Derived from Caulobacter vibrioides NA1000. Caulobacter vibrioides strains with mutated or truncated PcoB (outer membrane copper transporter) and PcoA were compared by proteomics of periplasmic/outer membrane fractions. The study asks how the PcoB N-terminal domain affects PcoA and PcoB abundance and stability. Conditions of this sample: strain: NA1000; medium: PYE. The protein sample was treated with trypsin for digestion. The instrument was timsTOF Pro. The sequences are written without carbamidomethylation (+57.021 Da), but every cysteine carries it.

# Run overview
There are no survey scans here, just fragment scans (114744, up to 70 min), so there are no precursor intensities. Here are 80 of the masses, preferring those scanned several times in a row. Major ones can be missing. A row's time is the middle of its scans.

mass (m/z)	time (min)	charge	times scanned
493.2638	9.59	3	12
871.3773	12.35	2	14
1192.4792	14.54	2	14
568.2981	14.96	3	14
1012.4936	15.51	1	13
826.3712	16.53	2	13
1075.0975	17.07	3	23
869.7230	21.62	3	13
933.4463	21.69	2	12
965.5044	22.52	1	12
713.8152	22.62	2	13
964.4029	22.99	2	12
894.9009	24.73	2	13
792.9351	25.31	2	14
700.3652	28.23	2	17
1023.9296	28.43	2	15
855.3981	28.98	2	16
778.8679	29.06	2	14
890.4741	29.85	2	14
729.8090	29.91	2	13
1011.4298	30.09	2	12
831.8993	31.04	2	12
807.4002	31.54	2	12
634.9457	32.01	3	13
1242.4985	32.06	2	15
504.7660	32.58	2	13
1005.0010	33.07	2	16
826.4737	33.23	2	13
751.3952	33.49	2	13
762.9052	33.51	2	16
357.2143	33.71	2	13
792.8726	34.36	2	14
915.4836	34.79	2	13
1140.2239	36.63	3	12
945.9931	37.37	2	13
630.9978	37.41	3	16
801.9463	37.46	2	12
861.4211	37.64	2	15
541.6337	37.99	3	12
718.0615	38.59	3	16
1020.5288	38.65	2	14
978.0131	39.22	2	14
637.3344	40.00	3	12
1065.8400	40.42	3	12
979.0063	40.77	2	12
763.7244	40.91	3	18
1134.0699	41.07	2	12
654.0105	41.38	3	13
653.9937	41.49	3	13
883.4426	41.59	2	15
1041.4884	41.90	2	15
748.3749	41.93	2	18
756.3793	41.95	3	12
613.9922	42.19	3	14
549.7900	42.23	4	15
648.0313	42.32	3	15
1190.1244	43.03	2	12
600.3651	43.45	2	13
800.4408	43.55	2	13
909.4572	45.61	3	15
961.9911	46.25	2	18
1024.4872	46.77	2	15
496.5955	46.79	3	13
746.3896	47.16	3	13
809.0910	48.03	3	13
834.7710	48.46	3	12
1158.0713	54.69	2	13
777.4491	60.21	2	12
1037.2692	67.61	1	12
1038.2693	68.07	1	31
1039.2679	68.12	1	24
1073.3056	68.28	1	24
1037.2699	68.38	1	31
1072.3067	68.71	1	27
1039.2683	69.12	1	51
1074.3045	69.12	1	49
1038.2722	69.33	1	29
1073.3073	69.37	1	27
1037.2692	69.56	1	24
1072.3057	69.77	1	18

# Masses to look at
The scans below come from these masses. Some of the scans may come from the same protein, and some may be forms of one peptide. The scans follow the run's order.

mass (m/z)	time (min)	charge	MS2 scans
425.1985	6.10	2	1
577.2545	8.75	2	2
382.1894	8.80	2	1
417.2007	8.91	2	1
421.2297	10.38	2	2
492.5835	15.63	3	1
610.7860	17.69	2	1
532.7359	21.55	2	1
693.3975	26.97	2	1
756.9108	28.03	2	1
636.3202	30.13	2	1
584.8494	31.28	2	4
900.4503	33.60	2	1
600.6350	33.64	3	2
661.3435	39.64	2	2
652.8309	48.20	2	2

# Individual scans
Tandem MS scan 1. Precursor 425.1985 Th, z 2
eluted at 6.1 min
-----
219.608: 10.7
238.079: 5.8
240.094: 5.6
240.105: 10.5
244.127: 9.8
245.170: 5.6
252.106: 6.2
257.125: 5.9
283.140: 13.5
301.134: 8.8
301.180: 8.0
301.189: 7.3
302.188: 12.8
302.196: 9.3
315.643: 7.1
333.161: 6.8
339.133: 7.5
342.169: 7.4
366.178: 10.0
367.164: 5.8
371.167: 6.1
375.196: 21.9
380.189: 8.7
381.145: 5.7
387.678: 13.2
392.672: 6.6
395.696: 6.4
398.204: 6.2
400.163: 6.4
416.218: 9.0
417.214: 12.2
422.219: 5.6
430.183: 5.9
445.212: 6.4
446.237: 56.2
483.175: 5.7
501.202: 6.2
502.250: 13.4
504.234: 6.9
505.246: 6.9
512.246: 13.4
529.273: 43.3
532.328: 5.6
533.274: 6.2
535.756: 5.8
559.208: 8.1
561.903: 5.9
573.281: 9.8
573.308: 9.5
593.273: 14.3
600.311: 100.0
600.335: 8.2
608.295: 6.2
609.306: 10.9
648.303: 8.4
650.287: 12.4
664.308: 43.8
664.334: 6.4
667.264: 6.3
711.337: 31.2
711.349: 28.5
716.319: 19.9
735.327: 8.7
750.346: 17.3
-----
Labelled peaks:
y(6)-CH4SO+ 600.311
y(4)+ 446.237
y(6)+ 664.308
y(5)-CH4SO+ 529.273
y(3)+ 375.196
y(5)+ 593.273
b(3)+ 257.125
Interpretation: GQAM[Oxidation]AAER
Certainty: 95%

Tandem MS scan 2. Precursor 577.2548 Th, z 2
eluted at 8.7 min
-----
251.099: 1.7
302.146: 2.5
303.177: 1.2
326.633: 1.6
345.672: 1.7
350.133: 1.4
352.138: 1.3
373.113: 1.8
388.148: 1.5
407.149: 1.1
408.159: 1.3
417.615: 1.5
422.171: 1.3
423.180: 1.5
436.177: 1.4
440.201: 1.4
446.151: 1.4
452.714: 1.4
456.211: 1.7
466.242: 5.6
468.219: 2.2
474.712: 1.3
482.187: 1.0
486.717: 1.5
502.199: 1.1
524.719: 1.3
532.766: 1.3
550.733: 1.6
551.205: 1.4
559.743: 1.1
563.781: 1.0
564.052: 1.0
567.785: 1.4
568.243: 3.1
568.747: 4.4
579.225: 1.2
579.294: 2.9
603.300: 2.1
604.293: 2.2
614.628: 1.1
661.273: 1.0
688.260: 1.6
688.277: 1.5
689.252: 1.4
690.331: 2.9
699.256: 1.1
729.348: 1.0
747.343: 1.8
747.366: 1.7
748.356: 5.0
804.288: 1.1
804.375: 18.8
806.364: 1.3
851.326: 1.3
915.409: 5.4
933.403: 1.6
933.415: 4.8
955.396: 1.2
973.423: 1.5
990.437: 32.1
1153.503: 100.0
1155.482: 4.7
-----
Labelled peaks:
precursor+ 1153.503
y(9)+ 990.437
y(7)+ 804.375
y(3)+ 466.242
y(8)-H2O+ 915.409
y(8)+ 933.415
precursor-NH3++ 568.747
precursor-H2O++ 568.243
y(5)+ 690.331
y(4)+ 603.300
y(6)+ 747.343
y(5)++ 345.672
y(9)-NH3+ 973.423
y(9)-H2O++ 486.717
b(7)+ 688.277
b(3)+ 350.133
b(6)+ 551.205
b(8)+ 851.326
y(2)+ 303.177
b(4)+ 407.149
y(6)-H2O+ 729.348
Interpretation: YGEGGSHYQR
Certainty: 99%

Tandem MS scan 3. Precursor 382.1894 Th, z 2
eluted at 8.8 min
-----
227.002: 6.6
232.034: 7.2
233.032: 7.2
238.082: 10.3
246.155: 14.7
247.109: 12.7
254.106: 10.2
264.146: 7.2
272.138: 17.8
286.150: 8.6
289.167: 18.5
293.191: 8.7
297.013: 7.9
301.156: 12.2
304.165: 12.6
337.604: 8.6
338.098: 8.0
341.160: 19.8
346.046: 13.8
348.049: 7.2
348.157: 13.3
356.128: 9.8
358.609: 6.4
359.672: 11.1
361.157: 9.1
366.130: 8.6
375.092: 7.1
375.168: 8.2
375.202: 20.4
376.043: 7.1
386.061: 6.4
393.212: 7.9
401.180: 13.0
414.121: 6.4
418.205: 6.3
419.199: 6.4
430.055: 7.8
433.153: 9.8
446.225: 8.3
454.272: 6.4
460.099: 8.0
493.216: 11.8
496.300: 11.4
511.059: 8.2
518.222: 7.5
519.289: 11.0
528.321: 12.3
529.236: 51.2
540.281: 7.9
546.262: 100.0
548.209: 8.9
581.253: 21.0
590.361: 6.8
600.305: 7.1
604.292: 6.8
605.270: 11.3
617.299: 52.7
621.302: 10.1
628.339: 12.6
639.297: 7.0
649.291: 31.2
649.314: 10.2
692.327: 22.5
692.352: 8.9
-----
Labelled peaks:
y(6)+ 692.327
y(3)+ 375.202
y(2)+ 246.155
y(5)+ 621.302
b(5)+ 518.222
Interpretation: AAT[Dehydrated]YEAR
Certainty: 35%

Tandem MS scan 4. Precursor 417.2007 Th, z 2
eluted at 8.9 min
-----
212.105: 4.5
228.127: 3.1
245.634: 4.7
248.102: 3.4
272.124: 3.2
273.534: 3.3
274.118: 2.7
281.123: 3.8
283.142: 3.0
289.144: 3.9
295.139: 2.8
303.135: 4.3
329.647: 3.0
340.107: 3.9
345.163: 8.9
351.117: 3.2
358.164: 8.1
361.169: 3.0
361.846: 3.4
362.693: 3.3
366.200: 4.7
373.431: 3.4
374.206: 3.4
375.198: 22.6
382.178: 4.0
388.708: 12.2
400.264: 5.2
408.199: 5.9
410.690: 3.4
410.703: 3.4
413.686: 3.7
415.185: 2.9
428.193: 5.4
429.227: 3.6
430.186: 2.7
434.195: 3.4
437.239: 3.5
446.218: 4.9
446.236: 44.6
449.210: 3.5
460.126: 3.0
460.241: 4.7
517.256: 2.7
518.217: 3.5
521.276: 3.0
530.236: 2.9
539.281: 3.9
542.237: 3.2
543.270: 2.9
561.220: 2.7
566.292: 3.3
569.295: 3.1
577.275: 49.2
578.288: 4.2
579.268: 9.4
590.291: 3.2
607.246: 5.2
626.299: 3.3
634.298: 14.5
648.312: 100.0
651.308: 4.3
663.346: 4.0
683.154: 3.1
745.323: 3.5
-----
Relative to scan 1, the neutral mass is about 16.00 Da lighter. Shared peaks include that scan's y(3)+ and y(4)+. Moved by the same mass: scan 1's y(5)+ to 577.275, y(6)+ to 648.312.
Labelled peaks:
y(6)+ 648.312
y(5)+ 577.275
y(4)+ 446.236
y(3)+ 375.198
precursor-H2O++ 408.199
y(5)++ 289.144
AAE internal 272.124
b(6)+ 530.236
Interpretation: GQAMAAER
Certainty: 99%

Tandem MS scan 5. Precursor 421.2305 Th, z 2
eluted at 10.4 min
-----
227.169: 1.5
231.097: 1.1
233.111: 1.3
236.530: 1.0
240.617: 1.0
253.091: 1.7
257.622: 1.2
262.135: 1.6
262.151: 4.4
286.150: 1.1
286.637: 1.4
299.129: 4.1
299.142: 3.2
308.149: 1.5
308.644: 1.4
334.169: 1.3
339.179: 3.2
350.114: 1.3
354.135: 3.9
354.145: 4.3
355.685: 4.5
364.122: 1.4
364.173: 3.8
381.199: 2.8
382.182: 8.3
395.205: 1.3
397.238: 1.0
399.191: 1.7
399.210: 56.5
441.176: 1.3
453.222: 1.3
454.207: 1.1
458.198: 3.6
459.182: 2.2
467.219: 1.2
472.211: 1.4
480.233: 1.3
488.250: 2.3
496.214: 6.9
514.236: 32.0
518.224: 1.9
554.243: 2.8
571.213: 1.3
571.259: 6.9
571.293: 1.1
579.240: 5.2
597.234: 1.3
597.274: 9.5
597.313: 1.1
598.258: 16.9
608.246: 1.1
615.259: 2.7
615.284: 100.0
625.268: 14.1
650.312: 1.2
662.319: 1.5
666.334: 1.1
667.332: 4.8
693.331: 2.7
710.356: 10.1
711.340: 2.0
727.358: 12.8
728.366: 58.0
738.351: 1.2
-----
Labelled peaks:
y(5)+ 615.284
y(6)+ 728.366
y(3)+ 399.210
y(4)+ 514.236
y(5)-NH3+ 598.258
y(6)-H2O+ 710.356
y(5)-H2O+ 597.274
y(3)-NH3+ 382.182
b(6)+ 667.332
y(6)-H2O++ 355.685
y(2)+ 262.151
y(5)-H2O++ 299.142
y(3)-H2O+ 381.199
y(6)-NH3+ 711.340
DH internal 253.091
y(5)++ 308.149
TDHS internal 441.176
b(6)++ 334.169
y(4)++ 257.622
Interpretation: LLTDHSR
Certainty: 99%

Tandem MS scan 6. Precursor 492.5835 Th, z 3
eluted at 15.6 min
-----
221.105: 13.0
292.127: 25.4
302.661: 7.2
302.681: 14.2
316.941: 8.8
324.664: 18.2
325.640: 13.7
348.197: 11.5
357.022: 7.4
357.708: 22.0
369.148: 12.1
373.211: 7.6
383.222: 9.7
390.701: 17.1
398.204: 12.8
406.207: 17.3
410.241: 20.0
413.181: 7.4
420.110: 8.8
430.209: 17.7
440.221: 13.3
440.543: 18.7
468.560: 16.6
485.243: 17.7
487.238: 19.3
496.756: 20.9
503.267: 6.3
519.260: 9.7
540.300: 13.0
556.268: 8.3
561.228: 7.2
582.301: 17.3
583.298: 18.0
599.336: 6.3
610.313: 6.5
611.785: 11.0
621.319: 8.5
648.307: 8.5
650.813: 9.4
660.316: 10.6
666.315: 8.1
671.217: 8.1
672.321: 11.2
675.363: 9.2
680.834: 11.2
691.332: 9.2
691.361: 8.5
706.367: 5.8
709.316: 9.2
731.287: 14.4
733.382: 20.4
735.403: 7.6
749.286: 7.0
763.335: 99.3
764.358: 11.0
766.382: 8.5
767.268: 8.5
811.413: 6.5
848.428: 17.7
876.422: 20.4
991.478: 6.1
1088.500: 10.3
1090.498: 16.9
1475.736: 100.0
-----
Labelled peaks:
precursor+ 1475.736
b(6)+ 763.335
b(7)+ 876.422
b(8)++ 487.238
b(5)++ 324.664
y(5)-NH3+ 583.298
b(4)+ 485.243
a(7)+ 848.428
y(7)-NH3++ 406.207
y(5)-H2O+ 582.301
y(6)-H2O++ 348.197
b(9)+ 1088.500
b(5)+ 648.307
y(7)-NH3+ 811.413
y(4)+ 503.267
y(8)+ 991.478
Interpretation: VRDNYDLPDGRR
Certainty: 99%

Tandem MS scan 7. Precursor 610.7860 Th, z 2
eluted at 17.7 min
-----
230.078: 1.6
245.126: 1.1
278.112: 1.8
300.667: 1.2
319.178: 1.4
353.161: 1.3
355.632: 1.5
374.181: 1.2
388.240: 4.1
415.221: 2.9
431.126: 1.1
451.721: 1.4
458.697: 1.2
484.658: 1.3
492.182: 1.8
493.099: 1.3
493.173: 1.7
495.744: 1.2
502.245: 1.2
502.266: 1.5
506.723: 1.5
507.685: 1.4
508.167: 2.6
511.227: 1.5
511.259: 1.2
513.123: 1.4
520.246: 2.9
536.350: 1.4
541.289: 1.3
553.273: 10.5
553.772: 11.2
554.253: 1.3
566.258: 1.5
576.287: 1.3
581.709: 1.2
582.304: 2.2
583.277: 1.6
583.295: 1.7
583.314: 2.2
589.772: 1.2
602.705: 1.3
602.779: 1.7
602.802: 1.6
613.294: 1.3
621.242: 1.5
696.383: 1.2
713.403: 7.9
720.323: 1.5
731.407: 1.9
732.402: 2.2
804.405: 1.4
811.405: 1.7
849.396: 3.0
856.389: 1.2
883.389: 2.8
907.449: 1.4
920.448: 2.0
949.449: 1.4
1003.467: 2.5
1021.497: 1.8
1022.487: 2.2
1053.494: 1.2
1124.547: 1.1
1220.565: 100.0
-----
Compared with scan 6, this peptide measures about 255.17 Da lighter. Shifted by that mass: scan 6's b(4)+ to 230.078 (b(2)+ here), b(6)+ to 508.167 (b(4)+ here), b(7)+ to 621.242 (b(5)+ here).
Labelled peaks:
precursor+ 1220.565
y(9)++ 13C 553.772
y(9)++ 553.273
y(6)+ 713.403
y(3)+ 388.240
b(4)+ 508.167
y(5)-H2O+ 582.304
y(5)-NH3+ 583.295
y(7)-NH3+ 811.405
b(2)+ 230.078
b(5)+ 621.242
y(5)++ 300.667
y(6)-NH3+ 696.383
Interpretation: DNYDLPDGRR
Certainty: 99%
Probably mixed in: APGLYAESSNGR (2+, m/z 611.30): b(5)+ 502.266, y(5)+ 520.246, y(7)+ 720.323, y(8)+ 883.389, y(10)+ 1053.494

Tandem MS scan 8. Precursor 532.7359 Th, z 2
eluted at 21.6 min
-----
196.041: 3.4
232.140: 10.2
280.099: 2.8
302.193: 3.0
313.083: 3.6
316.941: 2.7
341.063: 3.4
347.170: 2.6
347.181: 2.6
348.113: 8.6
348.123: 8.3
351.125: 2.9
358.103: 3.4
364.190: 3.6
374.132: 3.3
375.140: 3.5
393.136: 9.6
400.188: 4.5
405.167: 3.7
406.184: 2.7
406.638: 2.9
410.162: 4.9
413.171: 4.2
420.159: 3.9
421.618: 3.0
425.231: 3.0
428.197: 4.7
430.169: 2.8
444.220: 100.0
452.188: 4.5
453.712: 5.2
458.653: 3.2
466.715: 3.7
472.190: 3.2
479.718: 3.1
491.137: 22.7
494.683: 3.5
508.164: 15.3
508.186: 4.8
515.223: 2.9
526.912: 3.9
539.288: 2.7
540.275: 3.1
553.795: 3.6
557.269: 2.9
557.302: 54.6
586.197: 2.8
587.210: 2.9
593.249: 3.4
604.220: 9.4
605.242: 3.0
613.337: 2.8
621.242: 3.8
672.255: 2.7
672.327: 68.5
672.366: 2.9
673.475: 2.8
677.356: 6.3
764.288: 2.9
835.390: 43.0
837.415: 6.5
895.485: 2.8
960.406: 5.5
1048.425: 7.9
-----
Relative to scan 7, this peptide measures about 156.10 Da lighter. Recurring here: scan 7's b(4)+ and b(5)+. Moved by the same mass: that scan's y(3)+ to 232.140 (y(2)+ here), y(6)+ to 557.302 (y(5)+ here).
Labelled peaks:
y(4)+ 444.220
y(6)+ 672.327
y(5)+ 557.302
y(7)+ 835.390
b(4)-NH3+ 491.137
b(4)+ 508.164
y(2)+ 232.140
b(3)+ 393.136
b(5)-NH3+ 604.220
b(5)+ 621.242
y(8)-NH3++ 466.715
a(5)+ 593.249
y(5)-NH3+ 540.275
y(5)-H2O+ 539.288
y(3)+ 347.170
Interpretation: DNYDLPDGR
Certainty: 99%

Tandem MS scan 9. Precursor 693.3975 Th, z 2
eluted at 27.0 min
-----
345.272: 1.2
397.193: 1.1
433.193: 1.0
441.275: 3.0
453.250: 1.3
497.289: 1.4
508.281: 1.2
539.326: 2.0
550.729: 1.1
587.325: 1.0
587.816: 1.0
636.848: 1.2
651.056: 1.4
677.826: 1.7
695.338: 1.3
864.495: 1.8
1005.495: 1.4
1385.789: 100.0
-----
Labelled peaks:
precursor+ 1385.789
y(8)++ 441.275
y(8)-NH3+ 864.495
y(11)++ 636.848
y(10)++ 587.325
Interpretation: LVYEPLTARPAR
Certainty: 90%

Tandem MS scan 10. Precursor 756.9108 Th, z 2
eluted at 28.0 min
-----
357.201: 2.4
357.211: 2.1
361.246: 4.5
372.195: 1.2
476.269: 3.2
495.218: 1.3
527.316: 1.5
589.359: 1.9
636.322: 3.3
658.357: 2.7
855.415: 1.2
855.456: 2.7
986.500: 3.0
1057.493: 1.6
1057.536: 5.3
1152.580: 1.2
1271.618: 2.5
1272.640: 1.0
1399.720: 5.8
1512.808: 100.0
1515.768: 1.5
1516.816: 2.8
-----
Labelled peaks:
precursor+ 1512.808
y(12)+ 1399.720
y(9)+ 1057.536
y(3)+ 361.246
y(11)++ 636.322
y(4)+ 476.269
y(8)+ 986.500
b(6)+ 658.357
y(7)+ 855.456
y(11)+ 1271.618
b(3)+ 357.211
y(5)+ 589.359
b(5)+ 527.316
HELD internal 495.218
b(10)+ 1152.580
Interpretation: LKDVAMHELDLTK
Certainty: 99%

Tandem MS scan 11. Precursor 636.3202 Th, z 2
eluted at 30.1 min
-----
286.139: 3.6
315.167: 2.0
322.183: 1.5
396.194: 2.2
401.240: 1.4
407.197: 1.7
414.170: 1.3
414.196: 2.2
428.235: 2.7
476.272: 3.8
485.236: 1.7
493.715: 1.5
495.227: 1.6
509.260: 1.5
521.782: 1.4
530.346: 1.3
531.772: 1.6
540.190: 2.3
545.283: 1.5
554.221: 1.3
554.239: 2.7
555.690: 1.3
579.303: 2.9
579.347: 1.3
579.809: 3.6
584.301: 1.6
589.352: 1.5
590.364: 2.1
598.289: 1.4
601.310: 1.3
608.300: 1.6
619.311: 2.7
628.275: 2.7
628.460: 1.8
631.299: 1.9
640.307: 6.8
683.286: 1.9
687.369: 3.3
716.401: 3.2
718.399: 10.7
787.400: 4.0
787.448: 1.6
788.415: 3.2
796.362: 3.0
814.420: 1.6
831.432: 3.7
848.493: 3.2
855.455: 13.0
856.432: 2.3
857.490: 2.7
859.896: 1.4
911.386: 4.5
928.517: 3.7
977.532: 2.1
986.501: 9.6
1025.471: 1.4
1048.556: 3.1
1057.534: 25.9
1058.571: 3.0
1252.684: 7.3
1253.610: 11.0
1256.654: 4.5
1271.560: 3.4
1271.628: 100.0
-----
Relative to scan 10, the neutral mass is about 241.18 Da lighter. The peaks in common include scan 10's y(4)+, y(5)+, y(7)+, y(8)+ and y(9)+. Shifted by that mass: that scan's b(5)+ to 286.139 (b(3)+ here), b(10)+ to 911.386 (b(8)+ here).
Labelled peaks:
precursor+ 1271.628
y(9)+ 1057.534
y(7)+ 855.455
y(6)+ 718.399
y(8)+ 986.501
b(8)+ 911.386
y(4)+ 476.272
b(3)+ 286.139
b(7)+ 796.362
y(7)++ 428.235
b(5)+ 554.239
b(6)+ 683.286
y(8)-NH3++ 485.236
y(5)+ 589.352
Interpretation: DVAMHELDLTK
Certainty: 99%

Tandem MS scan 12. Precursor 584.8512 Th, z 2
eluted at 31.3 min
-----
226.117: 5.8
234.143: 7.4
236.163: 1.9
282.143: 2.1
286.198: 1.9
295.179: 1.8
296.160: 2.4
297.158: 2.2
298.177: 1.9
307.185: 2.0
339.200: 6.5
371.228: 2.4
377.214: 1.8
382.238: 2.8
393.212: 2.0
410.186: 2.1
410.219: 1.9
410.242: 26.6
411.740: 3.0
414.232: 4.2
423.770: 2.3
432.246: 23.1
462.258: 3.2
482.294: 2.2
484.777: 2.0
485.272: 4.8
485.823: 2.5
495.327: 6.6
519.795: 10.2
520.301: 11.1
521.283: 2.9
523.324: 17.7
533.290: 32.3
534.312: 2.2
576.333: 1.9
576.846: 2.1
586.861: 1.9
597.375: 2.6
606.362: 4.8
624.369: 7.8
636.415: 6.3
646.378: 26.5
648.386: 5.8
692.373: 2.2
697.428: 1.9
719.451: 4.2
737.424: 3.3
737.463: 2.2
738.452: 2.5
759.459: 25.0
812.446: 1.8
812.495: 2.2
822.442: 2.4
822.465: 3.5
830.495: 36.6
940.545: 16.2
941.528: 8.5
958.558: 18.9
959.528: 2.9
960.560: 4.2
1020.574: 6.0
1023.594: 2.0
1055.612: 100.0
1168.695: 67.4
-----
Labelled peaks:
y(10)+ 1055.612
precursor+ 1168.695
y(8)+ 830.495
y(5)+ 533.290
b(4)+ 410.242
y(6)+ 646.378
y(7)+ 759.459
y(4)+ 432.246
y(9)+ 958.558
b(5)+ 523.324
y(9)-H2O+ 940.545
y(10)-NH3++ 13C 520.301
y(10)-NH3++ 519.795
y(9)-NH3+ 941.528
PQAILT internal 624.369
y(2)+ 234.143
a(5)+ 495.327
b(3)+ 339.200
b(6)+ 636.415
PQ internal 226.117
b(7)-H2O+ 719.451
y(4)-H2O+ 414.232
y(7)-H2O++ 371.228
b(7)+ 737.463
PQA internal 297.158
y(8)-H2O+ 812.495
b(4)-NH3+ 393.212
precursor-NH3++ 576.333
Interpretation: LPQAILTPTSK
Certainty: 99%

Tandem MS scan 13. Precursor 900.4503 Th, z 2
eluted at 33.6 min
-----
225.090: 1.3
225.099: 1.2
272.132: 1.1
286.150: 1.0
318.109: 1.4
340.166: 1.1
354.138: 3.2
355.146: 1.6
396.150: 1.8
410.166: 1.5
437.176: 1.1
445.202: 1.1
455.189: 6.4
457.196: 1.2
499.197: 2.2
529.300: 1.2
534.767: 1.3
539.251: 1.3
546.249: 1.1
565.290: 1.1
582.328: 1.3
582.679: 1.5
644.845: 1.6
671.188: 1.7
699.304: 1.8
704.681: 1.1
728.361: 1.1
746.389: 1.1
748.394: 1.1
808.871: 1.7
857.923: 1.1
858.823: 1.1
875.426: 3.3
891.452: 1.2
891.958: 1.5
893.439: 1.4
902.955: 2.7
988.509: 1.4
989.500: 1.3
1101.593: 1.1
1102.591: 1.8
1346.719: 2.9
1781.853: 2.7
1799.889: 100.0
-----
Labelled peaks:
precursor+ 1799.889
b(4)+ 455.189
y(8)+ 875.426
b(3)+ 354.138
b(6)+ 699.304
precursor-H2O++ 13C 891.958
y(9)+ 988.509
b(2)+ 225.099
precursor-H2O++ 891.452
y(7)+ 746.389
y(10)+ 1101.593
b(4)-H2O+ 437.176
y(7)-H2O+ 728.361
Interpretation: SHETPFLLEDGQTVAR
Certainty: 90%

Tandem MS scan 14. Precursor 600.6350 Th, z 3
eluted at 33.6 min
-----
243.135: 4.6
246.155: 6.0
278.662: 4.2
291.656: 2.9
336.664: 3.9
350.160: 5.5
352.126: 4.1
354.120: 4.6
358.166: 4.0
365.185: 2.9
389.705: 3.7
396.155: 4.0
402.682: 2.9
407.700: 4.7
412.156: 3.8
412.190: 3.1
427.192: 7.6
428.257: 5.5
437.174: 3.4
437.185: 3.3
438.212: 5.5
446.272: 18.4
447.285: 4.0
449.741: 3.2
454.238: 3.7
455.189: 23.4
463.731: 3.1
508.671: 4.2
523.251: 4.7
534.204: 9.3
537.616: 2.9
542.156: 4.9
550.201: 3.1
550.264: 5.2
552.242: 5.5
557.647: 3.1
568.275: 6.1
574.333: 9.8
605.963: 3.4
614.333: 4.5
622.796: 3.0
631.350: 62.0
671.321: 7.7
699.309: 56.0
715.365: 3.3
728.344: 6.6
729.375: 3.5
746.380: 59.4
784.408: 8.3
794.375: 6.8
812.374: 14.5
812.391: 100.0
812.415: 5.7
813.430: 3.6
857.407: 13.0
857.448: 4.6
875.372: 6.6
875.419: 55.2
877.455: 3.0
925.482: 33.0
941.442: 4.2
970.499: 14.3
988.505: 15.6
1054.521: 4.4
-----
The same neutral mass as scan 13, at another charge and at about the same time. Recurring here: that scan's b(4)+, b(6)+, y(7)+, y(8)+ and y(9)+.
Labelled peaks:
b(7)+ 812.391
y(6)+ 631.350
y(7)+ 746.380
b(6)+ 699.309
y(8)+ 875.419
b(8)+ 925.482
b(4)+ 455.189
y(4)+ 446.272
y(9)+ 988.505
y(9)-H2O+ 970.499
y(8)-H2O+ 857.407
y(5)+ 574.333
a(4)+ 427.192
b(7)-H2O+ 794.375
b(13)++ 728.344
y(2)+ 246.155
b(6)++ 350.160
b(5)+ 552.242
y(8)++ 438.212
y(4)-H2O+ 428.257
LE internal 243.135
y(6)-NH3+ 614.333
b(9)+ 1054.521
y(5)-H2O++ 278.662
b(8)-H2O++ 454.238
b(4)-H2O+ 437.174
y(13)-NH3++ 715.365
y(7)-NH3++ 365.185
Interpretation: SHETPFLLEDGQTVAR
Certainty: 99%

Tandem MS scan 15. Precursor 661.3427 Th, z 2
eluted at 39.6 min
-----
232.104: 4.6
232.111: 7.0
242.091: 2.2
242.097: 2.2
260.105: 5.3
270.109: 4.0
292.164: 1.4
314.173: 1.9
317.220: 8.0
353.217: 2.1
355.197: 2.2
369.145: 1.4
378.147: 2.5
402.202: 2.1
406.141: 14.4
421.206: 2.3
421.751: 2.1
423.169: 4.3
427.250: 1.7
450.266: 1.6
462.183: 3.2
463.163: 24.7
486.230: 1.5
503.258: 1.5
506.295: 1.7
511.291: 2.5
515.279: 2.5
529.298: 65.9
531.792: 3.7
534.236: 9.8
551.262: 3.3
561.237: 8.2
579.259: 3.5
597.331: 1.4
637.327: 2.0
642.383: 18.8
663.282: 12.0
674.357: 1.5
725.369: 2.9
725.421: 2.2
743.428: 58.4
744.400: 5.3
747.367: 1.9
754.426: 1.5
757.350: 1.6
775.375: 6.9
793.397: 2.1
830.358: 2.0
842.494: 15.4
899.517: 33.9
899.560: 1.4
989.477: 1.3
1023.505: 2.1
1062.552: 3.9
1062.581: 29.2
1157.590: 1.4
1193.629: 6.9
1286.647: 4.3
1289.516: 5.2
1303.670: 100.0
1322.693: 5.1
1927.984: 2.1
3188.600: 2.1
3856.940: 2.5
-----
Labelled peaks:
y(5)+ 529.298
y(7)+ 743.428
y(9)+ 899.517
y(10)+ 1062.581
b(4)-NH3+ 463.163
y(6)+ 642.383
y(8)+ 842.494
b(3)-NH3+ 406.141
b(6)-NH3+ 663.282
y(3)+ 317.220
a(2)+ 232.111
y(11)+ 1193.629
b(7)-H2O+ 775.375
b(2)+ 260.105
b(3)+ 423.169
PDG internal 270.109
y(10)++ 531.792
b(5)+ 579.259
a(5)+ 551.262
b(4)-H2O+ 462.183
y(5)-H2O+ 511.291
YGVT internal 421.206
y(7)-H2O+ 725.421
b(2)-H2O+ 242.097
b(7)+ 793.397
y(8)++ 421.751
y(9)++ 450.266
Interpretation: QMYGVTLPDGLK
Certainty: 99%

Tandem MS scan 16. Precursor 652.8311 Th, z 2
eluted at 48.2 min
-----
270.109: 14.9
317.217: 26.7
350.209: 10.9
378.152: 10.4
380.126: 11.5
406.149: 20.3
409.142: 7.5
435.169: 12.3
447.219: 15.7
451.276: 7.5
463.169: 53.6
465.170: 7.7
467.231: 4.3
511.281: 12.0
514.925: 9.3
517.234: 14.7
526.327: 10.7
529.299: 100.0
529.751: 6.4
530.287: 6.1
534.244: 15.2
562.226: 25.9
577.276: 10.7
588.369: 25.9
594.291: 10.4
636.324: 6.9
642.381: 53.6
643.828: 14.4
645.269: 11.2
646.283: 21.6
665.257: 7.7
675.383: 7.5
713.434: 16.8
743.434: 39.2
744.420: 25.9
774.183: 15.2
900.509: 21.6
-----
Relative to scan 15, the neutral mass is about 17.02 Da lighter. Shared peaks include scan 15's y(3)+, y(5)+, y(6)+ and y(7)+. Moved by the same mass: scan 15's b(3)+ to 406.149, b(5)+ to 562.226.
Labelled peaks:
y(5)+ 529.299
b(4)+ 463.169
y(6)+ 642.381
y(7)+ 743.434
y(3)+ 317.217
b(5)+ 562.226
b(3)+ 406.149
a(5)+ 534.244
PDG internal 270.109
precursor-H2O++ 643.828
a(4)+ 435.169
y(5)-H2O+ 511.281
b(6)-H2O+ 645.269
a(3)+ 378.152
Interpretation: [Gln->pyro-Glu]-QMYGVTLPDGLK
Certainty: 99%

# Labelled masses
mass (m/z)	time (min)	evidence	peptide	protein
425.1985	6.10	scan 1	GQAM[Oxidation]AAER	purC2
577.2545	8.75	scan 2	YGEGGSHYQR	2'-deoxycytidine 5'-triphosphate deaminase (A0A0H3C8S3)
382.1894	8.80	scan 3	AAT[Dehydrated]YEAR (only a guess)	purC2, if the peptide is right
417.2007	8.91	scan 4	GQAMAAER	purC2
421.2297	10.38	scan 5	LLTDHSR	2'-deoxycytidine 5'-triphosphate deaminase (A0A0H3C8S3)
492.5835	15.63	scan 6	VRDNYDLPDGRR	purC2
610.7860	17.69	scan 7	DNYDLPDGRR	purC2
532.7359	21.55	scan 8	DNYDLPDGR	purC2
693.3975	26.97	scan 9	LVYEPLTARPAR	2'-deoxycytidine 5'-triphosphate deaminase (A0A0H3C8S3)
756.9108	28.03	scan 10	LKDVAMHELDLTK	2'-deoxycytidine 5'-triphosphate deaminase (A0A0H3C8S3)
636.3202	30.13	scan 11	DVAMHELDLTK	2'-deoxycytidine 5'-triphosphate deaminase (A0A0H3C8S3)
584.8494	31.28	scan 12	LPQAILTPTSK	purC2
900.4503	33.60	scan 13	SHETPFLLEDGQTVAR	2'-deoxycytidine 5'-triphosphate deaminase (A0A0H3C8S3)
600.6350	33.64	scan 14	SHETPFLLEDGQTVAR	2'-deoxycytidine 5'-triphosphate deaminase (A0A0H3C8S3)
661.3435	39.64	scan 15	QMYGVTLPDGLK	purC2
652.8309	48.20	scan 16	[Gln->pyro-Glu]-QMYGVTLPDGLK	purC2

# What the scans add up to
- Scans 1, 4, 6, 7, 8, 12, 15 and 16: 6 peptides of Putative phosphoribosylaminoimidazole-succinocarboxamide synthase 2 (purC2, Q9A3G2). These scans cover residues 25-36, 125-136, 141-151 and 191-198 of its 320 residues. Scan 3 may belong here too.
- Scans 2, 5, 9, 10, 11, 13 and 14: 6 peptides of 2'-deoxycytidine 5'-triphosphate deaminase (CCNA_02320, A0A0H3C8S3). These scans cover residues 67-79, 122-128, 290-317 and 319-328 of its 341 residues.